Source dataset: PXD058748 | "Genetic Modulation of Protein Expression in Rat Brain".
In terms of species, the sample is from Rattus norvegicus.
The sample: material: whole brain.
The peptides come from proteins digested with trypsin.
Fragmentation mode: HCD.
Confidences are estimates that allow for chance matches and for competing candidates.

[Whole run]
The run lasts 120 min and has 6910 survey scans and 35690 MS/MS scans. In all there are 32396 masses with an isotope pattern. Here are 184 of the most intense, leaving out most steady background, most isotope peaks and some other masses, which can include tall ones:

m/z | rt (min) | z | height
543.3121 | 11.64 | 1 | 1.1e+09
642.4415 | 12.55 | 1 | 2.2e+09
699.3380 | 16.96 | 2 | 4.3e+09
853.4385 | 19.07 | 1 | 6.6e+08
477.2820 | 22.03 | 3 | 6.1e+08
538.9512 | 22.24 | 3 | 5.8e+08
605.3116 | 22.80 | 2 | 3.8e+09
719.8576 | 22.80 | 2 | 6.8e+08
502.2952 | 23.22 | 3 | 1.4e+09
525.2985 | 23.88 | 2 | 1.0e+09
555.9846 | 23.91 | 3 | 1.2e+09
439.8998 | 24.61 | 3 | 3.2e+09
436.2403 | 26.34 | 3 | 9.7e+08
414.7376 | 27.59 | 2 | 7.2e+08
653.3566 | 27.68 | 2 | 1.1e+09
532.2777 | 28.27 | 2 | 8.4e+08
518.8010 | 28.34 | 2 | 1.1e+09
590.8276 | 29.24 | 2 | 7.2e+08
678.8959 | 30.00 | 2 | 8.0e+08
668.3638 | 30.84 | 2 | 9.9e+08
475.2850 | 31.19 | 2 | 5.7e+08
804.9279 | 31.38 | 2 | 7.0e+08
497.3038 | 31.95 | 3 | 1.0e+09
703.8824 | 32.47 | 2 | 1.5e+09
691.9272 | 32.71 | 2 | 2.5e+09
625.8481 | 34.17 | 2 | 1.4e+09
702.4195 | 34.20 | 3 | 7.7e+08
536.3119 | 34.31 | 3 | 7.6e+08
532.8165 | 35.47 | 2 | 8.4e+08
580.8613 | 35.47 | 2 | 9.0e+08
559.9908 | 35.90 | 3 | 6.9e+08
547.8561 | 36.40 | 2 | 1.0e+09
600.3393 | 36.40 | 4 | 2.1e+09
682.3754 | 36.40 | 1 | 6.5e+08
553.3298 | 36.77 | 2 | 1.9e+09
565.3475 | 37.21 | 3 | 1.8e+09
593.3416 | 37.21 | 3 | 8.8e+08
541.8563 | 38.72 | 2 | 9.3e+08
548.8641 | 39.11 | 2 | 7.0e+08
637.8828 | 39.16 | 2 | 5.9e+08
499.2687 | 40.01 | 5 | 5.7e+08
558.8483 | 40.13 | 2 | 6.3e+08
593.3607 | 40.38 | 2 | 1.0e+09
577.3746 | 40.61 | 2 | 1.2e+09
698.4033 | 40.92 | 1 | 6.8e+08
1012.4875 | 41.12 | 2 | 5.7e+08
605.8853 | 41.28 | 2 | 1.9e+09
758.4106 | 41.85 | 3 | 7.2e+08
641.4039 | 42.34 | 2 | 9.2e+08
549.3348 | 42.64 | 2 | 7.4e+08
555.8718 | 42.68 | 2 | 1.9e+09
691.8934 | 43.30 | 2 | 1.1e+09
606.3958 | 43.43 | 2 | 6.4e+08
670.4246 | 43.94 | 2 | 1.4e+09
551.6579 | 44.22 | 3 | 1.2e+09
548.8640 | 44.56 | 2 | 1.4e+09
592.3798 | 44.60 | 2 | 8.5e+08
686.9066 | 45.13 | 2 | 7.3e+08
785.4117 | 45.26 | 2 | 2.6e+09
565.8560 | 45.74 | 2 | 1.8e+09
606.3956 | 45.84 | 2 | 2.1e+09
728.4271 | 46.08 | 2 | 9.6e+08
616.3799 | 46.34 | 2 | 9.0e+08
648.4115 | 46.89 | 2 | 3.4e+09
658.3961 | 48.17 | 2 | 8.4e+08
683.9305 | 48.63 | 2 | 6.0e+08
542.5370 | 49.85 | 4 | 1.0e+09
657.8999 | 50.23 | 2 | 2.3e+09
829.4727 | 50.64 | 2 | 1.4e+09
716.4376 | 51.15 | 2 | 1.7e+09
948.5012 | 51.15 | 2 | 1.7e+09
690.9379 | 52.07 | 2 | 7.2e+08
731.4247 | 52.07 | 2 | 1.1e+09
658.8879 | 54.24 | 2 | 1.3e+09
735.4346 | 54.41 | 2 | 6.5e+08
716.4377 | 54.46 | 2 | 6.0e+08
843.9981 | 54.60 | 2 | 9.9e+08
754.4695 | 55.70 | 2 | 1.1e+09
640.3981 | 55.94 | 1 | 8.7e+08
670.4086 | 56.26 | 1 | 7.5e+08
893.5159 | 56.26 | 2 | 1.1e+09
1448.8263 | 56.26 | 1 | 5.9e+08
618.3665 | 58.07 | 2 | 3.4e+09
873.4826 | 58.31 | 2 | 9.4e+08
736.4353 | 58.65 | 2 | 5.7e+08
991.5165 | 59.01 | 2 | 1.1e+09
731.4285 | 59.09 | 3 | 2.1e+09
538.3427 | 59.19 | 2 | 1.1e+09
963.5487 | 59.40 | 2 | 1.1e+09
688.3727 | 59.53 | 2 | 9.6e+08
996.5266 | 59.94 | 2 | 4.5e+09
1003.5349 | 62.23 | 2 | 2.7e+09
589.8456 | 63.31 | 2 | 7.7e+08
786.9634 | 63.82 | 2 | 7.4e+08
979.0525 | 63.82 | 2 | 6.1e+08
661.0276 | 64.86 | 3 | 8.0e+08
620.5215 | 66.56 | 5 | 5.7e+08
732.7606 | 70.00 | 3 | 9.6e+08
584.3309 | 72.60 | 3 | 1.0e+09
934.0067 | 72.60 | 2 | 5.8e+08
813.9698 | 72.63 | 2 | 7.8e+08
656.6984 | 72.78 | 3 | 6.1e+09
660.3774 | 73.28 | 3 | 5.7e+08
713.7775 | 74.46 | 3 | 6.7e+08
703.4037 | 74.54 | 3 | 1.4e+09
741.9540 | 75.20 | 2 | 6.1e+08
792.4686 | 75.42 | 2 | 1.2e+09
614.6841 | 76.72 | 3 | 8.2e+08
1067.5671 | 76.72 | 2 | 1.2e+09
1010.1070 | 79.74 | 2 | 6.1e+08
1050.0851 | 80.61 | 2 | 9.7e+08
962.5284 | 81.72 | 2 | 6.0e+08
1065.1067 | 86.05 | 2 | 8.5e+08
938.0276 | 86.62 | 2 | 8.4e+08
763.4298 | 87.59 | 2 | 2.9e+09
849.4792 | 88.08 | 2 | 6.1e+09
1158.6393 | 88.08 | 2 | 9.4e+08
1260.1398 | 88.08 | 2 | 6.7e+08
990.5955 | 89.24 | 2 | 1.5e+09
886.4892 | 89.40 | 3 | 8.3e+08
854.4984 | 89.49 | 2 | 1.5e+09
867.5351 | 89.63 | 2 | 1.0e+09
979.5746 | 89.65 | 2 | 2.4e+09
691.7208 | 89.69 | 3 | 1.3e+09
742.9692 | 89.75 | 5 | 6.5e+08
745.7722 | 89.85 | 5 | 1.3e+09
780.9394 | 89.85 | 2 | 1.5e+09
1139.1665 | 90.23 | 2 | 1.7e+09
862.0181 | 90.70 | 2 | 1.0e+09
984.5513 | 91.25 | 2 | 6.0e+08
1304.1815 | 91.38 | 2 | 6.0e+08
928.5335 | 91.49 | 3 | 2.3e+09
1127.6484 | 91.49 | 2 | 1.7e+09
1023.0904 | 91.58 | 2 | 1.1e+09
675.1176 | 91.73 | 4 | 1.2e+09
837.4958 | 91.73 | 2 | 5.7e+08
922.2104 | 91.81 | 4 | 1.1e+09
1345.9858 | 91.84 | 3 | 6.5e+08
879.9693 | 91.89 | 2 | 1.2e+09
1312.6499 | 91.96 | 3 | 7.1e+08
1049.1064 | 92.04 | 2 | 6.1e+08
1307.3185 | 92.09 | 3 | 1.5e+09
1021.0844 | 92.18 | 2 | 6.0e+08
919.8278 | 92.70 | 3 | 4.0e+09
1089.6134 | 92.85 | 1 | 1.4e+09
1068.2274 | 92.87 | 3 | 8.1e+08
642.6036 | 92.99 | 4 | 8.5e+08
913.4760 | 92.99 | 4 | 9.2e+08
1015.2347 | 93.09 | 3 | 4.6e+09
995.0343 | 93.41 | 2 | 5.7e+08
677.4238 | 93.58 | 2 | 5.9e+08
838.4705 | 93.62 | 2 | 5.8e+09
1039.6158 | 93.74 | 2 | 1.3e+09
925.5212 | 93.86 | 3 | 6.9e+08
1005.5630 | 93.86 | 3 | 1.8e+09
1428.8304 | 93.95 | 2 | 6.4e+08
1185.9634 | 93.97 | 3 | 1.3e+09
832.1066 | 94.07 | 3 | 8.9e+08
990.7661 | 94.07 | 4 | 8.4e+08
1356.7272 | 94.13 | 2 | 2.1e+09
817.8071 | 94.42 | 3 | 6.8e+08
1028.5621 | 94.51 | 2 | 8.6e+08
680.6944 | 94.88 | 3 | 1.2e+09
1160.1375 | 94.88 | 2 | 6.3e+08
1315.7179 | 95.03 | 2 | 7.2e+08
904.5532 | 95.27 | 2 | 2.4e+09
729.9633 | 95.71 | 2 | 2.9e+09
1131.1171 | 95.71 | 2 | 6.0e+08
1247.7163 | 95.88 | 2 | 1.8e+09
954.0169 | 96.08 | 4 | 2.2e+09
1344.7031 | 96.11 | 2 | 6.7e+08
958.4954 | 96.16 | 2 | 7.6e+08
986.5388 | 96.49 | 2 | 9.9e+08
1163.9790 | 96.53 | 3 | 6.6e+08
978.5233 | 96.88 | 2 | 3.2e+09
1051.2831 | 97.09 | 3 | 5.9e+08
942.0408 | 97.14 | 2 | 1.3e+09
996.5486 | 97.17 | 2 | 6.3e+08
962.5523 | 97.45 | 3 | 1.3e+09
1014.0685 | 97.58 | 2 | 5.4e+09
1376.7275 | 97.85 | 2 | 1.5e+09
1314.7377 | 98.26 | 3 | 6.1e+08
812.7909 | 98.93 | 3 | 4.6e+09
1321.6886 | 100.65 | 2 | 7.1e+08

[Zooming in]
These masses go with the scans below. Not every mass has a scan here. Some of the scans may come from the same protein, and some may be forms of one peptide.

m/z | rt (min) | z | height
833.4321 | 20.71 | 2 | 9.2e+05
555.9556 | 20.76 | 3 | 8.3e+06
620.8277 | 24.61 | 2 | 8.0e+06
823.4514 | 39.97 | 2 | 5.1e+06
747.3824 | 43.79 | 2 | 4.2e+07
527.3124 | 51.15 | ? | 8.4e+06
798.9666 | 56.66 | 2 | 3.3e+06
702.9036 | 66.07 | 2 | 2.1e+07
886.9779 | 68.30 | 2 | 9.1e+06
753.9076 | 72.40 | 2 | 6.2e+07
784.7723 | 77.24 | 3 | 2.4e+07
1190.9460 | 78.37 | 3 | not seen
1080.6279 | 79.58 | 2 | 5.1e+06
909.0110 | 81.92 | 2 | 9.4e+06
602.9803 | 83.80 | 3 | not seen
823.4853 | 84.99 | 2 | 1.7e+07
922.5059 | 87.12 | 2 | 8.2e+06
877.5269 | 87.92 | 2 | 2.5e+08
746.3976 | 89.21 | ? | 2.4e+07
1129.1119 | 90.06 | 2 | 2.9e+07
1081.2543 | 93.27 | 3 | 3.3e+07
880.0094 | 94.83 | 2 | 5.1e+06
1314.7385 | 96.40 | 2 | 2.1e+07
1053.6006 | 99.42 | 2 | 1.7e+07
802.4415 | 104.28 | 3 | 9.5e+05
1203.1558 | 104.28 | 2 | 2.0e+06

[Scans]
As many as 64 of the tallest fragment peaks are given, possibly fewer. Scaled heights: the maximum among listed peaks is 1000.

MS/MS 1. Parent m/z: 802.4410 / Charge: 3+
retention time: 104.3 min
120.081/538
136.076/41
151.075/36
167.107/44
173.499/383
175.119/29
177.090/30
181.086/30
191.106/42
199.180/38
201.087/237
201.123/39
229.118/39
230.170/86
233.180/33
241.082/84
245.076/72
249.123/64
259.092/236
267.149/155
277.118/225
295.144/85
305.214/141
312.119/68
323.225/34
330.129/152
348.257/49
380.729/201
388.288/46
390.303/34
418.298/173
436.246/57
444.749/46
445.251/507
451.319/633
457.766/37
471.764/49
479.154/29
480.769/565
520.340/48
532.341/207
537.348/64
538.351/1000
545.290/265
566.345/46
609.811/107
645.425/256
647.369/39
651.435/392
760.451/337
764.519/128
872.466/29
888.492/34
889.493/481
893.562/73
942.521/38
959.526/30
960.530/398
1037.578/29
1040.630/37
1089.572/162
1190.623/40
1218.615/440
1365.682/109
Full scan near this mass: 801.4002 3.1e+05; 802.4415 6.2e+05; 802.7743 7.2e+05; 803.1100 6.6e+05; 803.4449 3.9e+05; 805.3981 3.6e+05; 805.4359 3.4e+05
What each peak is: y2 538.351; y1 451.319; immonium F 120.081; b5 889.493; b8 1218.615; b6 960.530; y3 651.435; b4 760.451; b3 645.425; int EA 201.087; int EE 259.092; int EF 277.118; b2 532.341; b1 418.298; b7 1089.572; int FF-CO 267.149; int EAE 330.129; whole tag 305.214; y4 764.519; b9 1365.682; int FF 295.144; int EE-H2O 241.082; y5 893.562; int DE 245.076; int EAE-H2O 312.119; int EF-CO 249.123; y2-H2O 520.340; a8 1190.623; int IS 201.123; int LD 229.118; b6-H2O 942.521; y6 1040.630; a1 390.303; b5-NH3 872.466
First choice: (+304.21)-INLDEAEEFFELISK(+304.21)
P(correct): 99%

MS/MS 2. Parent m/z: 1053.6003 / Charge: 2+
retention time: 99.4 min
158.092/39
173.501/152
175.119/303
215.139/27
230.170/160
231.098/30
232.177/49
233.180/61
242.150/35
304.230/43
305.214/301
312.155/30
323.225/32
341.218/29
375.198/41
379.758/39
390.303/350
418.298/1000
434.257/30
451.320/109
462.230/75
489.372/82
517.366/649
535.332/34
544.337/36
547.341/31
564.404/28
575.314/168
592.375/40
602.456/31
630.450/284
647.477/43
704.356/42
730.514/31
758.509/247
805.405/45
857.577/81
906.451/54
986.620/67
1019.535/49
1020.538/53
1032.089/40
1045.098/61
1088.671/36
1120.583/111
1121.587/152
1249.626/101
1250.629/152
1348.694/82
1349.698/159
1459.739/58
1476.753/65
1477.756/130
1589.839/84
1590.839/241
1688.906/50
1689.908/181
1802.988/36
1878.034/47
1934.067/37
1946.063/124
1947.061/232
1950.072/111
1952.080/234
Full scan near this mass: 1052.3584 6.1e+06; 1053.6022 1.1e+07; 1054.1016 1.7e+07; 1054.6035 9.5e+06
What each peak is: b1 418.298; b2 517.366; a1 390.303; y1 175.119; whole tag 305.214; b3 630.450; b4 758.509; y5 575.314; y10 13C 1121.587; y11 13C 1250.629; y10 1120.583; y11 1249.626; y14 1589.839; y12 1348.694; a2 489.372; b5 857.577; y4 462.230; b6 986.620; y13 1476.753; p-NH3++ 1045.098; y13-NH3 1459.739; y8 906.451; y9 13C 1020.538; y15 1688.906; y9 1019.535; y7 805.405; y6 704.356; y3 375.198; y1-NH3 158.092; int LQ 242.150; a3 602.456; a4 730.514; int ET 231.098; int VLQ 341.218; int TL 215.139
First choice: (+304.21)-LVLQVETLTTELSAER
P(correct): 99%

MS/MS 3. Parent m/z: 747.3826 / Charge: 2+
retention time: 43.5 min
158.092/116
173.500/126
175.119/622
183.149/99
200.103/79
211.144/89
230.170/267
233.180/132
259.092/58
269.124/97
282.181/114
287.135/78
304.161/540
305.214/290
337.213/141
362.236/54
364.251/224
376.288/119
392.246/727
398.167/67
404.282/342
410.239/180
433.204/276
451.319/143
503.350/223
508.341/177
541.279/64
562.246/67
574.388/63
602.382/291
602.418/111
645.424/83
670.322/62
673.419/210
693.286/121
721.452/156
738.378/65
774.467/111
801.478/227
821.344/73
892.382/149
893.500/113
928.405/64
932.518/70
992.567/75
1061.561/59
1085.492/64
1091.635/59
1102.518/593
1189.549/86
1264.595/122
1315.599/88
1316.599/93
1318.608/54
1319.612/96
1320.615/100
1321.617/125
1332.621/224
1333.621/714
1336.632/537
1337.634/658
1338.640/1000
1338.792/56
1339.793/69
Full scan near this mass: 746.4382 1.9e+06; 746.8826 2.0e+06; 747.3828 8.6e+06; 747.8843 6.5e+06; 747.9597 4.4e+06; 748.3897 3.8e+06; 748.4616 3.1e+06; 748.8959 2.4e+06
What each peak is: b1 392.246; y1 175.119; y9 1102.518; y2 304.161; b3 602.382; whole tag 305.214; y3 433.204; b5 801.478; a1 364.251; b4 673.419; int PLAQ 410.239; y7 892.382; y5 693.286; y1-NH3 158.092; int PLA 282.181; a4 645.424; y2-NH3 287.135; y6 821.344; b6 932.518; y4 562.246; p-H2O++ 738.378; int PLAQM 541.279; y9-NH3 1085.492; a3 574.388; int PLAQME 670.322; b7 1061.561
First choice: (+304.21)-SPLAQMEEER
P(correct): 99%

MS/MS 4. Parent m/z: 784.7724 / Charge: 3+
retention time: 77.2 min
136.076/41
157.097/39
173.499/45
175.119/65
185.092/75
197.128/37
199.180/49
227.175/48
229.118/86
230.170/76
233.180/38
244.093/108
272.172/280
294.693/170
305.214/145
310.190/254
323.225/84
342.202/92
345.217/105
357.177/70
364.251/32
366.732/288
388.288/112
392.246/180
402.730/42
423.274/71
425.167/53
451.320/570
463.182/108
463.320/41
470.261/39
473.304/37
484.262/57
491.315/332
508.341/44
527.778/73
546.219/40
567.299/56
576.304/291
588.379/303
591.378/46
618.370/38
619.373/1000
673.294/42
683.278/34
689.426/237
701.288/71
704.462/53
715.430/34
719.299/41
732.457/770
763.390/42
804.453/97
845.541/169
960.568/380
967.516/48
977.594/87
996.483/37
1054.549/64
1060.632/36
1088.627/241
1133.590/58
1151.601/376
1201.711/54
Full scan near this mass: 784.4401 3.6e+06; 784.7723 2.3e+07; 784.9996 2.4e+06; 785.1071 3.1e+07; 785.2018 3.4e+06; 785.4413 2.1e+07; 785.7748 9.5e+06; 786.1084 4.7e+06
What each peak is: b3 619.373; b4 732.457; y1 451.320; b6 960.568; y7 1151.601; b2 491.315; y2 588.379; y7++ 576.304; b7 1088.627; y3 689.426; b1 392.246; y2++ 294.693; b5 845.541; whole tag 305.214; int DQ 244.093; int PSYD 463.182; y3++ 345.217; y4 804.453; int LLD 342.202; int LD 229.118; int PS 185.092; y6++ 527.778; int PSYDTH 701.288; int LDQ 357.177; y6 1054.549; y7-H2O 1133.590; y5++ 484.262; y7-H2O++ 567.299; b8 1201.711; a4 704.462; int LL-CO 199.180; y5 967.516; int LL 227.175; a3 591.378; y4++ 402.730; a2 463.320; immonium Y 136.076; int PS-CO 157.097; int QLLD 470.261; b2-H2O 473.304; a7 1060.632; b4-NH3 715.430; a1 364.251
First choice: (+304.21)-SVQLLDQIPSYDTHK(+304.21)
P(correct): 99%

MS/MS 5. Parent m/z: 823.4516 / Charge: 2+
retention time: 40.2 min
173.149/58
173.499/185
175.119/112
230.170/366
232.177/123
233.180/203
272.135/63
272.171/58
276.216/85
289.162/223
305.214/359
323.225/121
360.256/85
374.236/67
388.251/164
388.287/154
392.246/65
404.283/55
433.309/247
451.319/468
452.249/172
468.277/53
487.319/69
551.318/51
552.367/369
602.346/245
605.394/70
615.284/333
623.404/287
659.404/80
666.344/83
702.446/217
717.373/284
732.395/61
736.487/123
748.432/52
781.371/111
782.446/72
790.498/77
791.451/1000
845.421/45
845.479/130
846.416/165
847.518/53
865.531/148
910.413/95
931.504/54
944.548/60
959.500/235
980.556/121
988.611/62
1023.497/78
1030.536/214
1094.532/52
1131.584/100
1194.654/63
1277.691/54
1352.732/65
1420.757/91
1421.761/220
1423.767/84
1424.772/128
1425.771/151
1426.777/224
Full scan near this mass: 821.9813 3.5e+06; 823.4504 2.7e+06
What each peak is: p-CH4SO++ 791.451; y1 451.319; y2 552.367; whole tag 305.214; y3 623.404; b4-CH4SO 717.373; y1-H2O 433.309; b3-CH4SO 602.346; b6-CH4SO 959.500; b7-CH4SO 1030.536; b1 452.249; b5-CH4SO 846.416; y5 865.531; y4 736.487; y6 980.556; b4 781.371; b8-CH4SO 1131.584; b5 910.413; b3 666.344; b6 1023.497; y3-H2O 605.394; b2-CH4SO 487.319; y8 1194.654; y5-H2O 847.518; b7 1094.532; b2 551.318
First choice: (+304.21)-M(+15.99)VDDELATK(+304.21)
P(correct): 99%

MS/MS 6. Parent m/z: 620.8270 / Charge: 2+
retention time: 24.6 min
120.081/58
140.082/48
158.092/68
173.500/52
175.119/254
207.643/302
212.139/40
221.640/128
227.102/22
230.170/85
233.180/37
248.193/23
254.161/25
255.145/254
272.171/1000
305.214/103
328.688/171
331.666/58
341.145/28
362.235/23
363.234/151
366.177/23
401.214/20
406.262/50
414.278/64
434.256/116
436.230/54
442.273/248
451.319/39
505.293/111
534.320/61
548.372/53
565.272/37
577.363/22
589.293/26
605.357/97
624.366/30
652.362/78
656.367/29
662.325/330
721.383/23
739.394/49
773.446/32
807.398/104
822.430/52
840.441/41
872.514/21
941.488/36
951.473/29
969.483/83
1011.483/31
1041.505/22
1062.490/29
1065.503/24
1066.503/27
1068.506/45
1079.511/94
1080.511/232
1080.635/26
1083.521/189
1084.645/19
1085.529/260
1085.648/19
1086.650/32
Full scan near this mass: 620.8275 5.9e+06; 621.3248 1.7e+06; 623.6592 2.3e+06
What each peak is: y2 272.171; y1 175.119; y2-NH3 255.145; b1 434.256; b2 505.293; y7 807.398; whole tag 305.214; b6 969.483; b3 652.362; y1-NH3 158.092; immonium F 120.081; b5-H2O 822.430; a1 406.262; b4 739.394; b5 840.441; a6 941.488; a3 624.366; b6-H2O 951.473; y5 589.293; y2-H2O 254.161; b4-H2O 721.383; int EP 227.102; y3 401.214
First choice: (+304.21)-EAFSTEPR
P(correct): 99%

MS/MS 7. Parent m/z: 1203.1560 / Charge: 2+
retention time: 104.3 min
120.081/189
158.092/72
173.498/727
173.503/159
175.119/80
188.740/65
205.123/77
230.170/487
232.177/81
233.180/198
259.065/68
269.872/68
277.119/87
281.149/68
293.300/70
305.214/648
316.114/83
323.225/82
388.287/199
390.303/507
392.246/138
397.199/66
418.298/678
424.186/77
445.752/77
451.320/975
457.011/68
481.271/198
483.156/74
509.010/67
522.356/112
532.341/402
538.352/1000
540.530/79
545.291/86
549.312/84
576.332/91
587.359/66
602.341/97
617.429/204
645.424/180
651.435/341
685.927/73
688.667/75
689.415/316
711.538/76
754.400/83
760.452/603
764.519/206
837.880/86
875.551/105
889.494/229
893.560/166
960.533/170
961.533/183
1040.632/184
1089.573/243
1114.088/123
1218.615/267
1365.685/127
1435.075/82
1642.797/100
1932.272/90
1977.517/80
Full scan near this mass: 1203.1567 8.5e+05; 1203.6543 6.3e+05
The same neutral mass as scan 1, at another charge and at about the same time. Shared peaks include scan 1's b8, b9, y1, y2, y3, y4, y5 and y6.
What each peak is: y2 538.352; y1 451.320; b1 418.298; whole tag 305.214; b4 760.452; a1 390.303; b2 532.341; y3 651.435; b8 1218.615; b7 1089.573; b5 889.494; y4 764.519; a3 617.429; immonium F 120.081; y6 1040.632; b6 13C 961.533; b3 645.424; b6 960.533; y5 893.560; b9 1365.685; y5-H2O 875.551; int EF 277.119; int DEA 316.114; int EFF 424.186
First choice: (+304.21)-INLDEAEEFFELISK(+304.21)
P(correct): 99%

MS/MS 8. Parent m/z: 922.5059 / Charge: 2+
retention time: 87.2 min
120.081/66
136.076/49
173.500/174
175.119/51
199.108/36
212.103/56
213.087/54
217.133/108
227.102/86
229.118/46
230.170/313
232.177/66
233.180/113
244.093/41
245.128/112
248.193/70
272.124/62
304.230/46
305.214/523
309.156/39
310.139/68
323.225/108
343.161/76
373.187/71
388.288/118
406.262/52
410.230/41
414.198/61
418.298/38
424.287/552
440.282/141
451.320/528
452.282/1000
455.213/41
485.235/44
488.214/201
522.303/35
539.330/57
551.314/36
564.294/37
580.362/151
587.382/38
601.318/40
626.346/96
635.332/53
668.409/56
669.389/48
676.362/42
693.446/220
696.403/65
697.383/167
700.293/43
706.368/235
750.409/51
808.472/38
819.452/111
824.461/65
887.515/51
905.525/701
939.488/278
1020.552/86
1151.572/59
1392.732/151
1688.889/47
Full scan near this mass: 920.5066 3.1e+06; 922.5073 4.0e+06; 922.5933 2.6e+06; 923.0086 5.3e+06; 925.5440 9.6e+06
What each peak is: b1 452.282; y5 905.525; a1 424.287; y1 451.320; whole tag 305.214; b5 939.488; y3 693.446; int PFQD 488.214; y2 580.362; y9 1392.732; int PF 245.128; int PF-CO 217.133; y6 1020.552; int PFQ 373.187; immonium F 120.081; b3 696.403; b4 824.461; b7 1151.572; a3 668.409; int DP 213.087; y5-H2O 887.515; int DL 229.118; int PFQDPD 700.293; int QD 244.093; int PDLE 455.213; y4 808.472
First choice: (+304.21)-FPFQDPDLEK(+304.21)
P(correct): 99%

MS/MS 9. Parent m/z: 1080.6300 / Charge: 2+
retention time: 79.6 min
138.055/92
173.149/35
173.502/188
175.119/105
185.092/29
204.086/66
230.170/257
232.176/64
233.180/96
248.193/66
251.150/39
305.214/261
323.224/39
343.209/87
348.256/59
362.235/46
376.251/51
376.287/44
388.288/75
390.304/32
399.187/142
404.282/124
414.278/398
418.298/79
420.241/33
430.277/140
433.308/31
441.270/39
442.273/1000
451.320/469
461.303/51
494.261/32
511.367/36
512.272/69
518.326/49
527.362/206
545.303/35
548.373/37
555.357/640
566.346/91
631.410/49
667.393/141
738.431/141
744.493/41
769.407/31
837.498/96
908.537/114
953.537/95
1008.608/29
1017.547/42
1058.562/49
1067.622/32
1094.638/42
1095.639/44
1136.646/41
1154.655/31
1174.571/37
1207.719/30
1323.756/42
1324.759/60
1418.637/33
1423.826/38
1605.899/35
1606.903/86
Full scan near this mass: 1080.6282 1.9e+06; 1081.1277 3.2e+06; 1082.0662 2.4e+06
What each peak is: b1 442.273; b2 555.357; y1 451.320; a1 414.278; whole tag 305.214; a2 527.362; int PSVD 399.187; y4 738.431; y3 667.393; y6 908.537; y5 837.498; b6 953.537; y2 566.346; int PSVDI 512.272; b10 13C 1324.759; y8 13C 1095.639; b10 1323.756; y8 1094.638; y13 1605.899; y1-H2O 433.308; y9 1207.719; int PS 185.092
First choice: (+304.21)-HLPSVDISVAVATDK(+304.21)
P(correct): 99%

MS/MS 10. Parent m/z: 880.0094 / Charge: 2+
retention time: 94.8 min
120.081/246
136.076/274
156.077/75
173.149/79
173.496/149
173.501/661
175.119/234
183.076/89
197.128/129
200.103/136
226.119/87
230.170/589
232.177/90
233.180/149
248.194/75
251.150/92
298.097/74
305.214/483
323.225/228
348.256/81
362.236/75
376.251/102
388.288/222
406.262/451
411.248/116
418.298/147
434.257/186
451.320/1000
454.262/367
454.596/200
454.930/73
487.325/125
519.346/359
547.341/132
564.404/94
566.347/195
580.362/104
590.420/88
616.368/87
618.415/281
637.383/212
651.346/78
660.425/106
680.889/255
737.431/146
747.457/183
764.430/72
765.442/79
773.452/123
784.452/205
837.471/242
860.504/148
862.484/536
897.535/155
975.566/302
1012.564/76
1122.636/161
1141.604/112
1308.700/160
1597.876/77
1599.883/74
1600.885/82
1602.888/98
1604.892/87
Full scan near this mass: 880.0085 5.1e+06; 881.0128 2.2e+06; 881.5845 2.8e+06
What each peak is: y1 451.320; b5 862.484; whole tag 305.214; b1 406.262; b2 519.346; b6 975.566; b3 618.415; immonium F 120.081; y3 637.383; y4 784.452; y2 566.347; b4 747.457; b7 1122.636; b9 1308.700; y5 897.535; y7 1141.604; a3 590.420; y6 1012.564
First choice: (+304.21)-TLVEDLFADK(+304.21)
P(correct): 99%

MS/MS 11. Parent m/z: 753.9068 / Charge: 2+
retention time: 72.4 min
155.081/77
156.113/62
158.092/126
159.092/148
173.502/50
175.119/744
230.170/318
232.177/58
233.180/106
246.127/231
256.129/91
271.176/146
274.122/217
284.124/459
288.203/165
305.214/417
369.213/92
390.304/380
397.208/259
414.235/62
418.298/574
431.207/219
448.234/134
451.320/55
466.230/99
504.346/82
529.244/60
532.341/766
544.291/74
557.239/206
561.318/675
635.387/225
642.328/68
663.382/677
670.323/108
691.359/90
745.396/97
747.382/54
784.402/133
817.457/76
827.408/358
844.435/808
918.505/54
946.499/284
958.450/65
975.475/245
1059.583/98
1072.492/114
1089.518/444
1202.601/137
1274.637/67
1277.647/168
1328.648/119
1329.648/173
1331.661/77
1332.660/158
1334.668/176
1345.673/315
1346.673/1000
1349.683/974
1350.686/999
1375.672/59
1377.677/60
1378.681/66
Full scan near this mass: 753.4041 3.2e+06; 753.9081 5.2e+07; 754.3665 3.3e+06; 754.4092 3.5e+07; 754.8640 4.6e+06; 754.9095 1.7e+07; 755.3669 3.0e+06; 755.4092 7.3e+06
What each peak is: y7 844.435; b2 532.341; y1 175.119; b3 663.382; y4 561.318; b1 418.298; int PGE 284.124; y9 1089.518; whole tag 305.214; a1 390.304; y7-NH3 827.408; b6 946.499; int PGEL 397.208; y8 975.475; int LC(+57.02)-CO 246.127; a3 635.387; y3-NH3 431.207; int LC(+57.02) 274.122; int PGELC(+57.02) 557.239; y2 288.203; y2-NH3 271.176; y3 448.234; y1-NH3 158.092; y9-NH3 1072.492; int PGELC(+57.02)I 670.323; b7 1059.583; p-NH3++ 745.396; a2 504.346; int PG 155.081; b5 817.457; y4-NH3 544.291; y8-NH3 958.450; a6 918.505; y6 747.382
First choice: (+304.21)-LNMPGELC(+57.02)IR
P(correct): 99%

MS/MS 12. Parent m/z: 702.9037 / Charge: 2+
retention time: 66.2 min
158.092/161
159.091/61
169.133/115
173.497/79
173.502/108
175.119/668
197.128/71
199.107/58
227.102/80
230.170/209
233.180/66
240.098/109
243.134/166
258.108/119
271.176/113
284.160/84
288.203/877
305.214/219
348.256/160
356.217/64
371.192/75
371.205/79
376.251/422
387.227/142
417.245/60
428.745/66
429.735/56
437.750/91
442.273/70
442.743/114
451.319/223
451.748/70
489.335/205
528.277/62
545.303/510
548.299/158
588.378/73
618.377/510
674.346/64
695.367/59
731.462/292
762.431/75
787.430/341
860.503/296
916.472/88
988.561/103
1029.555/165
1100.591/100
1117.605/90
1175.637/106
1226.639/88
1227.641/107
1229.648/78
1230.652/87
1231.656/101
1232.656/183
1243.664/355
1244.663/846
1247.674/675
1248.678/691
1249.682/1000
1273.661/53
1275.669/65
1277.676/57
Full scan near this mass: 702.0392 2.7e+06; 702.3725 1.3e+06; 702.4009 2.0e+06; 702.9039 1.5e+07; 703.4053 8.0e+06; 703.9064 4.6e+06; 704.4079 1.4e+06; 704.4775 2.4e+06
What each peak is: y2 288.203; y1 175.119; y4 545.303; b3 618.377; b1 376.251; y6 787.430; b5 860.503; b4 731.462; whole tag 305.214; b2 489.335; int LE 243.134; y8 1029.555; y1-NH3 158.092; a1 348.256; int EQ 258.108; y2-NH3 271.176; int EQ-H2O 240.098; b6 988.561; b7 1117.605; y7 916.472; int LEQ 371.192; y5 674.346; int LEL 356.217; y4-NH3 528.277; y3 417.245
First choice: (+304.21)-ALELEQELR
P(correct): 99%

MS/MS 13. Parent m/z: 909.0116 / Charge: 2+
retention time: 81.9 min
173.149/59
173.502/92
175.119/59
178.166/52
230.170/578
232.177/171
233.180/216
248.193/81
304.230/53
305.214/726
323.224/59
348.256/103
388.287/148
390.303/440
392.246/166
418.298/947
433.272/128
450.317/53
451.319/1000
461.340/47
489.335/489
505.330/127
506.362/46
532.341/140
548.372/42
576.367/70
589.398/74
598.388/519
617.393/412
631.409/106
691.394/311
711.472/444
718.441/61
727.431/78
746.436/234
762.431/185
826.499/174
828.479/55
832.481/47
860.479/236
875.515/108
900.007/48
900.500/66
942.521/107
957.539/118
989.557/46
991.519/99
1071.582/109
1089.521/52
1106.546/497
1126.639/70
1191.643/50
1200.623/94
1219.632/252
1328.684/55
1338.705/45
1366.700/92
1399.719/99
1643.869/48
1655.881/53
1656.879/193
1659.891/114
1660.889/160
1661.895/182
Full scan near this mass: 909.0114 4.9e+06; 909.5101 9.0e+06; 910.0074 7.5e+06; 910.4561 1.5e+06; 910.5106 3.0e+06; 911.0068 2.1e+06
What each peak is: y1 451.319; b1 418.298; whole tag 305.214; y2 598.388; b7 1106.546; b2 489.335; y3 711.472; a1 390.303; b3 617.393; b8 1219.632; b5 860.479; b4 746.436; y4 826.499; y5 957.539; y6 1071.582; b6 991.519; y9 1399.719; y7 1200.623; b9 1366.700; a3 589.398; p-NH3++ 900.500; a4 718.441; y8 1328.684; b7-NH3 1089.521; p-H2O++ 900.007; a2 461.340; a5 832.481; a9 1338.705
First choice: (+304.21)-LAQENMDLFK(+304.21)
P(correct): 99%

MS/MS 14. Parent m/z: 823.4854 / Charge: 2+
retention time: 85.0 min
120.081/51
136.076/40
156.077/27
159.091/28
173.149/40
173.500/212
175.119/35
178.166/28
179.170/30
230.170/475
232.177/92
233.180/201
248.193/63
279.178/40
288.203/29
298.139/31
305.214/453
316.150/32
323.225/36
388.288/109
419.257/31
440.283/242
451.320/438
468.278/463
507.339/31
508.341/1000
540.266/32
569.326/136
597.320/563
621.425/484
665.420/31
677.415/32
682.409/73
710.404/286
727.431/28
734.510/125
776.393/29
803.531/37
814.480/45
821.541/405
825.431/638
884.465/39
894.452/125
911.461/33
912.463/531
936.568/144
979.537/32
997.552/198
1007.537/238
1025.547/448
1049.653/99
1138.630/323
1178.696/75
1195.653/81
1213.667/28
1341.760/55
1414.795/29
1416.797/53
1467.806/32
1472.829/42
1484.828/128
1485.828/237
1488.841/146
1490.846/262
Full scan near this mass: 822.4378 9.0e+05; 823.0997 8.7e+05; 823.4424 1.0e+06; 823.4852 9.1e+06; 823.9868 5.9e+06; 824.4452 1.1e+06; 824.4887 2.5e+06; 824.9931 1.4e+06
What each peak is: y2 508.341; b4 825.431; b2 597.320; b5 912.463; y3 621.425; b1 468.278; whole tag 305.214; b6 1025.547; y1 451.320; y5 821.541; b7 1138.630; b3 710.404; a1 440.283; b6-H2O 1007.537; a6 997.552; y6 936.568; a2 569.326; y4 734.510; b5-H2O 894.452; y7 1049.653; b8 1195.653; y8 1178.696; a3 682.409; p-H2O++ 814.480; immonium Y 136.076; a5 884.465; y5-H2O 803.531; int IDS 316.150; int IDS-H2O 298.139
First choice: (+304.21)-YEIDSLIGK(+304.21)
P(correct): 99%

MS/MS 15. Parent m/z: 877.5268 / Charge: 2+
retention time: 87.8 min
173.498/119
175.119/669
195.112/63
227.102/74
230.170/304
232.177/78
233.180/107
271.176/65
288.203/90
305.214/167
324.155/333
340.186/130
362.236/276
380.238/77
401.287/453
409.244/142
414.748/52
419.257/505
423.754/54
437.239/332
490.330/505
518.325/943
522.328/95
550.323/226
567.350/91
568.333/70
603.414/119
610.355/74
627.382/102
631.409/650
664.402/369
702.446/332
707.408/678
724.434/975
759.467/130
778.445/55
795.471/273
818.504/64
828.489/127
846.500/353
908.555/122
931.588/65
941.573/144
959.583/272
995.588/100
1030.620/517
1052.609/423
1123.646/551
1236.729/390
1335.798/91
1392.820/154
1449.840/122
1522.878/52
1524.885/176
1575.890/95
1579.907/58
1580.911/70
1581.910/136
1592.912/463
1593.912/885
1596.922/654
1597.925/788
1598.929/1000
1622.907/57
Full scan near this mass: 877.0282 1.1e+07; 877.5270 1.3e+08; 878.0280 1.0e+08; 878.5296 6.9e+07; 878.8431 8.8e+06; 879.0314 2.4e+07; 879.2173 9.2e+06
What each peak is: y6 724.434; b3 518.325; y6-NH3 707.408; y1 175.119; b4 631.409; y11 1123.646; b9 1030.620; b2 419.257; a3 490.330; y3 401.287; y10 1052.609; y12 1236.729; b7 846.500; int PPE 324.155; b5 702.446; int PPEL 437.239; b1 362.236; y7 795.471; b8 959.583; int PPELI 550.323; whole tag 305.214; y14 1392.820; b8-H2O 941.573; int PEL 340.186; b6 759.467; b7-H2O 828.489; y8 908.555; a4 603.414; y5 627.382; y9 995.588; y13 1335.798; y2 288.203; y5-NH3 610.355; int PE 227.102; y2-NH3 271.176; a8 931.588; a7 818.504; int PP 195.112; y7-NH3 778.445
First choice: (+304.21)-GGVIAGSLAPPELIR
P(correct): 99%

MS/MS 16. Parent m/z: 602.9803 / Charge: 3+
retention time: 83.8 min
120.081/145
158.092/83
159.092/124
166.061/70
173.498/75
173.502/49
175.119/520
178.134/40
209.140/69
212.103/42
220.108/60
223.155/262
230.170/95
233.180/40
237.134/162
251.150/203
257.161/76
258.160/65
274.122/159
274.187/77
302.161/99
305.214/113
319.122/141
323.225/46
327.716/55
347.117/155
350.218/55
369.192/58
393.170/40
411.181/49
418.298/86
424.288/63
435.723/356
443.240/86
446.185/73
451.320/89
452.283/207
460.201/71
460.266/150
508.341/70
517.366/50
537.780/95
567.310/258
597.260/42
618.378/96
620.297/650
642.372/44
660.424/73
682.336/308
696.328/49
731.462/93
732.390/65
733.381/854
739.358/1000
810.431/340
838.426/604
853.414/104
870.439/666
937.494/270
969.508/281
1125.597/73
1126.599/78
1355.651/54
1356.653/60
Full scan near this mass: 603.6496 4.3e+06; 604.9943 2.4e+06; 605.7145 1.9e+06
What each peak is: b4 739.358; y5 733.381; y6 870.439; y4 620.297; b5 838.426; y1 175.119; y6++ 435.723; a5 810.431; b3 682.336; y7 969.508; b6 937.494; int HL-CO 223.155; b2 567.310; b1 452.283; int HL 251.150; int VH 237.134; int LC(+57.02) 274.122; int C(+57.02)W 347.117; y3 460.266; immonium F 120.081; int C(+57.02)W-CO 319.122; immonium W 159.092; whole tag 305.214; y6-NH3 853.414; b7++ 537.780; y3-NH3 443.240; y1-NH3 158.092; y9 13C 1126.599; y2 274.187; y2-NH3 257.161; int C(+57.02)WV 446.185; y9 1125.597; int LC(+57.02)W 460.201; int VH-CO 209.140; a1 424.288; y11 13C 1356.653; int VHL 350.218; y11 1355.651; int HLC(+57.02) 411.181; int HLC(+57.02)W 597.260
First choice: (+304.21)-FDDGVVHLC(+57.02)WVR
P(correct): 99%

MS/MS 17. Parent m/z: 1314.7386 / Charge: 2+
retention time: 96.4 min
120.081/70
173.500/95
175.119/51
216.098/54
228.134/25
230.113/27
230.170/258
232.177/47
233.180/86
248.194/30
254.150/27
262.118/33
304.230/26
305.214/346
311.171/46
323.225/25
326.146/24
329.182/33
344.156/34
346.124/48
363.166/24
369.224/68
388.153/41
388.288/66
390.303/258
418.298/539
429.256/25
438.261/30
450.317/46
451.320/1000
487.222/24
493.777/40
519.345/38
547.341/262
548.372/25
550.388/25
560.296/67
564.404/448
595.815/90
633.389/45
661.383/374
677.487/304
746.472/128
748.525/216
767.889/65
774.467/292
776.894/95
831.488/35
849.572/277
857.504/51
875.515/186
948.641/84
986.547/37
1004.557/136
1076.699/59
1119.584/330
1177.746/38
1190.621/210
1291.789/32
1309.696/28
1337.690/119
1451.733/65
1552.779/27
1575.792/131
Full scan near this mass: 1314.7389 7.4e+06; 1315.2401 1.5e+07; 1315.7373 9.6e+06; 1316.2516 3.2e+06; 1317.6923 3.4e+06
What each peak is: y1 451.320; b1 418.298; y2 564.404; b3 661.383; whole tag 305.214; b7 1119.584; y3 677.487; b4 774.467; y5 849.572; b2 547.341; a1 390.303; y4 748.525; b8 1190.621; b5 875.515; b6 1004.557; a4 746.472; b9 1337.690; y6 948.641; immonium F 120.081; b10 1451.733; y7 1076.699; int NT 216.098; b5-H2O 857.504; int TED 346.124; int NLT-H2O 311.171; a3 633.389; y8 1177.746; a2 519.345; b6-H2O 986.547; int NTQ 344.156; int FN 262.118; int NLT 329.182; y9 1291.789; a9 1309.696; b11 1552.779; int TQ 230.113; int NL 228.134; int NTQ-H2O 326.146; int FNT 363.166
First choice: (+304.21)-IENLTEDAFNTQVTALIK(+304.21)
P(correct): 99%

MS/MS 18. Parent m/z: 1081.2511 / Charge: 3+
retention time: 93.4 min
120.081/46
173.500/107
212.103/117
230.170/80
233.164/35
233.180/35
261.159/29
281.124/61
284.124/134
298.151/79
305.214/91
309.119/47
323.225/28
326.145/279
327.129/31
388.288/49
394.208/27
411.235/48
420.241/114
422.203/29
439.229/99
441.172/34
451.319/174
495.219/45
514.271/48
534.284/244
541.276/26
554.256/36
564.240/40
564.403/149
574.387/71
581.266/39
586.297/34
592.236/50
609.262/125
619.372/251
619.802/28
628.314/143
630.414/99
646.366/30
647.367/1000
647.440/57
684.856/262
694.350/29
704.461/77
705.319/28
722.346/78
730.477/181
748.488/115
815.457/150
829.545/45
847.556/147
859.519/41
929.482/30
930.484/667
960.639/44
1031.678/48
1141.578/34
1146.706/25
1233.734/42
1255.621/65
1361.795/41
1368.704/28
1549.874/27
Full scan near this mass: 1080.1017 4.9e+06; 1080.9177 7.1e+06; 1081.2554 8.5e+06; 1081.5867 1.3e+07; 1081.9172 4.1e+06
What each peak is: b4 647.367; b7 930.484; int PNN 326.145; a4 619.372; b3 534.284; y1 451.319; b6 815.457; y2 564.403; y5-CH4SO 847.556; int PAD 284.124; int PADPNN 609.262; int PN 212.103; y4-CH4SO 748.488; b1 420.241; int PNNI 439.229; whole tag 305.214; b10 1255.621; y3-CH4SO 647.440; y7-CH4SO 1031.678; immonium F 120.081; int PADPN 495.219; y6-CH4SO 960.639; y9-CH4SO 1233.734; y11-CH4SO 1361.795; int IF-CO 233.164; b9 1141.578; int DPNN 441.172; int PNNIF 586.297; int DPN 327.129; int IF 261.159; b11 1368.704; y13-CH4SO 1549.874; y8-CH4SO 1146.706
First choice: (+304.21)-DGGIPADPNNIFLSTGASDAIVTM(+15.99)LK(+304.21)
P(correct): 90%

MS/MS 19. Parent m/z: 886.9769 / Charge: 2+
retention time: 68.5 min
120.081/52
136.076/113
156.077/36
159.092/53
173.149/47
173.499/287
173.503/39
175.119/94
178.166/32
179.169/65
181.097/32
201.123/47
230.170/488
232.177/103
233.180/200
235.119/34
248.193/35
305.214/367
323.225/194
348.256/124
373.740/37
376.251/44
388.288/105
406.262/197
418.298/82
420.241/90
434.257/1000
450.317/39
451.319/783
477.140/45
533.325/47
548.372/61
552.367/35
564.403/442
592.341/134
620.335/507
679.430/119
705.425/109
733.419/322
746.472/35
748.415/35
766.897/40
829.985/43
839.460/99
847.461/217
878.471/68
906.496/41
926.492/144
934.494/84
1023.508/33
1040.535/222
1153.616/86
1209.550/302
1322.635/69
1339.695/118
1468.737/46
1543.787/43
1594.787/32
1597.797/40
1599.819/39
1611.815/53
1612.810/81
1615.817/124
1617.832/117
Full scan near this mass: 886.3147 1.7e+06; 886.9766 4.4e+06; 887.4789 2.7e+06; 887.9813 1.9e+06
What each peak is: b1 434.257; y1 451.319; b2 620.335; y2 564.403; whole tag 305.214; b3 733.419; b7 1209.550; y6 1040.535; b4 847.461; a1 406.262; y5 926.492; a2 592.341; y3 679.430; y8 1339.695; a3 705.425; y4 839.460; y7 1153.616; b5 934.494; b8 1322.635; p-NH3++ 878.471; immonium W 159.092; int NSC(+57.02)D 477.140; a5 906.496; y6-NH3 1023.508
First choice: (+304.21)-EWLNSC(+57.02)DLK(+304.21)
P(correct): 99%

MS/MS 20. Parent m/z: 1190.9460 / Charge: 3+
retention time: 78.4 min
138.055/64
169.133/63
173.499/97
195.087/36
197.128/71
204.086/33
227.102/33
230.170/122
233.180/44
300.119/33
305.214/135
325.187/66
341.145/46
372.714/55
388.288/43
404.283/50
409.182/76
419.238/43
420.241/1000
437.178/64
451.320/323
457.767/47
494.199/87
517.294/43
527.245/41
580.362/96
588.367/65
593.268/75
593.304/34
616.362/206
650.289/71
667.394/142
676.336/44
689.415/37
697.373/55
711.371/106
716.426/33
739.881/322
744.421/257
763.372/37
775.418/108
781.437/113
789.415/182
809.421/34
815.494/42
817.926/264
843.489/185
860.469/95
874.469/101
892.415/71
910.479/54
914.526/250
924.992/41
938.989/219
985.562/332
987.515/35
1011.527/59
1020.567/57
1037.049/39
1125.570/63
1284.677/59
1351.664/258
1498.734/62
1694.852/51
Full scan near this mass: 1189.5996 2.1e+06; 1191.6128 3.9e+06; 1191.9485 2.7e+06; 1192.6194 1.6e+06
What each peak is: b1 420.241; b7 985.562; y1 451.320; b12++ 739.881; b14++ 817.926; y9 1351.664; b4 744.421; b6 914.526; b16++ 938.989; b3 616.362; b5 843.489; b13++ 789.415; y3 667.394; whole tag 305.214; y4 781.437; b11++ 711.371; b15++ 874.469; y2 580.362; int PSDHG 494.199; int DHGV 409.182; int PSDHGV 593.268; int PV 197.128; int PVQ 325.187; a3 588.367; int PSDH 437.178; y7 1125.570; int PV-CO 169.133; y10 1498.734; b10 1284.677; y6 1011.527; y5 910.479; y12 1694.852; int PEN 341.145; y9++ 676.336; b2 517.294; a5 815.494; b18++ 1037.049; int HG 195.087; b17++ 987.515; int EP 227.102; int PSD 300.119; a4 716.426
First choice: (+304.21)-DPVQVAAPSDHGVGIEPVFPENTENSEK(+304.21)
P(correct): 99%

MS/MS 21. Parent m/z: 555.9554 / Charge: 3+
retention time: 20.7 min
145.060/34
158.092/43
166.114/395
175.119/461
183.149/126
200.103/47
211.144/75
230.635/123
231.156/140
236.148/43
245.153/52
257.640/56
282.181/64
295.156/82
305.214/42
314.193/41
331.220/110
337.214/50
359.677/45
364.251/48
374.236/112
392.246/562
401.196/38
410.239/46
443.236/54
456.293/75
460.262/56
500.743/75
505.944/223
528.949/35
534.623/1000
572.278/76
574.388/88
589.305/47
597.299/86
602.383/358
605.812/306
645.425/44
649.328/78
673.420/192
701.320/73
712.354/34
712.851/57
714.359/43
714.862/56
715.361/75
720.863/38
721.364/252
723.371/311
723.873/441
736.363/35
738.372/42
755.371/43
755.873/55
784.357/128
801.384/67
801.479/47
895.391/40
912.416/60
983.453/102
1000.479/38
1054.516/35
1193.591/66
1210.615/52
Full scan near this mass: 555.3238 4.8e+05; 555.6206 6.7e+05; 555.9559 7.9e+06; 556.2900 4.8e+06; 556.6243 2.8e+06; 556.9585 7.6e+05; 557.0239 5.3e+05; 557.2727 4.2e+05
Against scan 3, this peptide measures about 172.09 Da heavier. Shared peaks include scan 3's b1, b3, b4, b5 and y1.
What each peak is: p-CH4SO+++ 534.623; b1 392.246; y1 175.119; y2++ 166.114; b3 602.383; b4 673.420; y3++ 230.635; y2 331.220; a3 574.388; y4++ 295.156; y4-NH3 572.278; y5-NH3 701.320; y6-CH4SO 801.384; int PLA 282.181; y3 460.262; y3-NH3 443.236; y10-CH4SO 1210.615; a1 364.251; b5 801.479; y4 589.305; int PLAQ 410.239; y5++ 359.677; a4 645.425; y1-NH3 158.092; whole tag 305.214; y2-NH3 314.193; y8-CH4SO 1000.479
First choice: (+304.21)-SPLAQM(+15.99)EEERR
P(correct): 99%

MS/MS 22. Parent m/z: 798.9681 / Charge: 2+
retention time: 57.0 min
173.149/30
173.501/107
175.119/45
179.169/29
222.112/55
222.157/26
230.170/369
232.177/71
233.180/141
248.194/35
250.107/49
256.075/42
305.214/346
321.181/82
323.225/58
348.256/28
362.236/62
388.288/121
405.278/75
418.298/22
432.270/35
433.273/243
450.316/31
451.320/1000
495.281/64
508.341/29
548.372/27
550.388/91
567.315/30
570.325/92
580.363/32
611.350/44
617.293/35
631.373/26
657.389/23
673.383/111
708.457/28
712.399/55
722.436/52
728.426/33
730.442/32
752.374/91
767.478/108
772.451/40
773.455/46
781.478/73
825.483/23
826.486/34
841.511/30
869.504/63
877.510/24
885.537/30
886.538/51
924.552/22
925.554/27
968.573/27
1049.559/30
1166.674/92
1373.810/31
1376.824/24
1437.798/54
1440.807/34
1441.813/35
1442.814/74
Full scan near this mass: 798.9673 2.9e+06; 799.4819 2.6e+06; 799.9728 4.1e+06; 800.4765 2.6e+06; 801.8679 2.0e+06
What each peak is: y1 451.320; whole tag 305.214; b4 673.383; b1 362.236; y3 712.399; y2 611.350; b5 772.451; b6 885.537; b7-H2O 968.573; y4 825.483; y5 924.552
First choice: (+304.21)-GPVDVITC(+57.02)K(+304.21)
P(correct): 99%

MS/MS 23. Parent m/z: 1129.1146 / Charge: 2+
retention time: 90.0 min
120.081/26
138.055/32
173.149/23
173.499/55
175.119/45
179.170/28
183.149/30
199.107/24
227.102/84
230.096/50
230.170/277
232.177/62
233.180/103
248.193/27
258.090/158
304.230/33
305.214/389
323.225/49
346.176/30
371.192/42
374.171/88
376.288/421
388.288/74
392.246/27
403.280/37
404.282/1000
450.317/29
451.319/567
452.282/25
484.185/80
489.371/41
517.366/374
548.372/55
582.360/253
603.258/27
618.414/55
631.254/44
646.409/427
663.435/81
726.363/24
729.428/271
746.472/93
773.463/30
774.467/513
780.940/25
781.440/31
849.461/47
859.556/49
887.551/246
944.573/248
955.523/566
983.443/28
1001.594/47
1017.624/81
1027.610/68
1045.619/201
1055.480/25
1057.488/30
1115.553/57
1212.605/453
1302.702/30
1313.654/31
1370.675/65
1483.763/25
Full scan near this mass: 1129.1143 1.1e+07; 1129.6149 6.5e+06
What each peak is: b1 404.282; y1 451.319; y5 955.523; b4 774.467; y7 1212.605; b3 646.409; a1 376.288; whole tag 305.214; b2 517.366; y3 729.428; y2 582.360; b6 944.573; b5 887.551; b7 1045.619; int PC(+57.02) 258.090; a4 746.472; int PEF 374.171; int PE 227.102; a7 1017.624; int PC(+57.02)PE 484.185; b7-H2O 1027.610; y9 1370.675; y6 1115.553; a3 618.414; int PC(+57.02)-CO 230.096; a5 859.556; int PC(+57.02)PEF 631.254; int IEQ 371.192; a2 489.371; y8 1313.654; b9 1302.702; immonium F 120.081; y10 1483.763; int TP 199.107
First choice: (+304.21)-VIEQLGTPC(+57.02)PEFMK(+304.21)
P(correct): 99%

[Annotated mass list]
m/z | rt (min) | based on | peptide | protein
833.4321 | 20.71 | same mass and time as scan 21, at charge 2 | (+304.21)-SPLAQM(+15.99)EEERR | Septin7
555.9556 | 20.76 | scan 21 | (+304.21)-SPLAQM(+15.99)EEERR | Septin7
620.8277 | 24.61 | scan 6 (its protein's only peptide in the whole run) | (+304.21)-EAFSTEPR | Dlgap3 (rests on one peptide)
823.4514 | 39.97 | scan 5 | (+304.21)-M(+15.99)VDDELATK(+304.21) | Pdhx
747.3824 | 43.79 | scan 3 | (+304.21)-SPLAQMEEER | Septin7
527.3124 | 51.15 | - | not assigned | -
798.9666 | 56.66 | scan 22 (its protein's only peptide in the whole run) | (+304.21)-GPVDVITC(+57.02)K(+304.21) | Plxnc1 (rests on one peptide)
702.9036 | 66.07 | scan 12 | (+304.21)-ALELEQELR | Gpt
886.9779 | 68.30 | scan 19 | (+304.21)-EWLNSC(+57.02)DLK(+304.21) | Supt16h
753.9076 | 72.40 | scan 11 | (+304.21)-LNMPGELC(+57.02)IR | Acsf2
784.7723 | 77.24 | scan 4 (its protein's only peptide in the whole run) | (+304.21)-SVQLLDQIPSYDTHK(+304.21) | Tsc2 (rests on one peptide)
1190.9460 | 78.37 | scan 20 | (+304.21)-DPVQVAAPSDHGVGIEPVFPENTENSEK(+304.21) | Tpp2
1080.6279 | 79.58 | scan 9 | (+304.21)-HLPSVDISVAVATDK(+304.21) | Pdhx
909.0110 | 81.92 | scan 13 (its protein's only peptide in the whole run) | (+304.21)-LAQENMDLFK(+304.21) | Ctnna1 (rests on one peptide)
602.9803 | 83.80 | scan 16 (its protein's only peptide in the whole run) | (+304.21)-FDDGVVHLC(+57.02)WVR | Sphk2 (rests on one peptide)
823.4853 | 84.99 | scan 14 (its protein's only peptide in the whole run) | (+304.21)-YEIDSLIGK(+304.21) | Dyrk1a (rests on one peptide)
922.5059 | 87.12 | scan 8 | (+304.21)-FPFQDPDLEK(+304.21) | Exoc6
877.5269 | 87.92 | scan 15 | (+304.21)-GGVIAGSLAPPELIR | Acsf2
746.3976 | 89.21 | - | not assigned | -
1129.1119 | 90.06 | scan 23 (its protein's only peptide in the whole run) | (+304.21)-VIEQLGTPC(+57.02)PEFMK(+304.21) | Mapk10 (or a close relative) (rests on one peptide)
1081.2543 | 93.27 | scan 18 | (+304.21)-DGGIPADPNNIFLSTGASDAIVTM(+15.99)LK(+304.21) | Gpt
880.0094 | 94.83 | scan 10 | (+304.21)-TLVEDLFADK(+304.21) | Snrnp200
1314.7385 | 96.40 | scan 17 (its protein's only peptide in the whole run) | (+304.21)-IENLTEDAFNTQVTALIK(+304.21) | Nrdc (rests on one peptide)
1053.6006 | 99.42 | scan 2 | (+304.21)-LVLQVETLTTELSAER | Myh14
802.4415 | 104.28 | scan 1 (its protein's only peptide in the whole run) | (+304.21)-INLDEAEEFFELISK(+304.21) | Rgs12 (rests on one peptide)
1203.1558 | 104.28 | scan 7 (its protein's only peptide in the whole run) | (+304.21)-INLDEAEEFFELISK(+304.21) | Rgs12 (rests on one peptide)

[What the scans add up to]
- Scans 3 and 21: 2 peptides of Septin-7 (Septin7, Q9WVC0). These scans cover residues 333-343 of its 436 residues.
- Scans 5 and 9: 2 peptides of Ac1164 (Pdhx, Q7TQ85). These scans cover residues 344-358 and 515-523 of its 539 residues.
- Scans 11 and 15: 2 peptides of Medium-chain acyl-CoA ligase ACSF2, mitochondrial (Acsf2, Q499N5). These scans cover residues 379-393 and 455-464 of its 615 residues.
- Scans 12 and 18: 2 peptides of Alanine aminotransferase 1 (Gpt, P25409). These scans cover residues 45-53 and 144-169 of its 496 residues.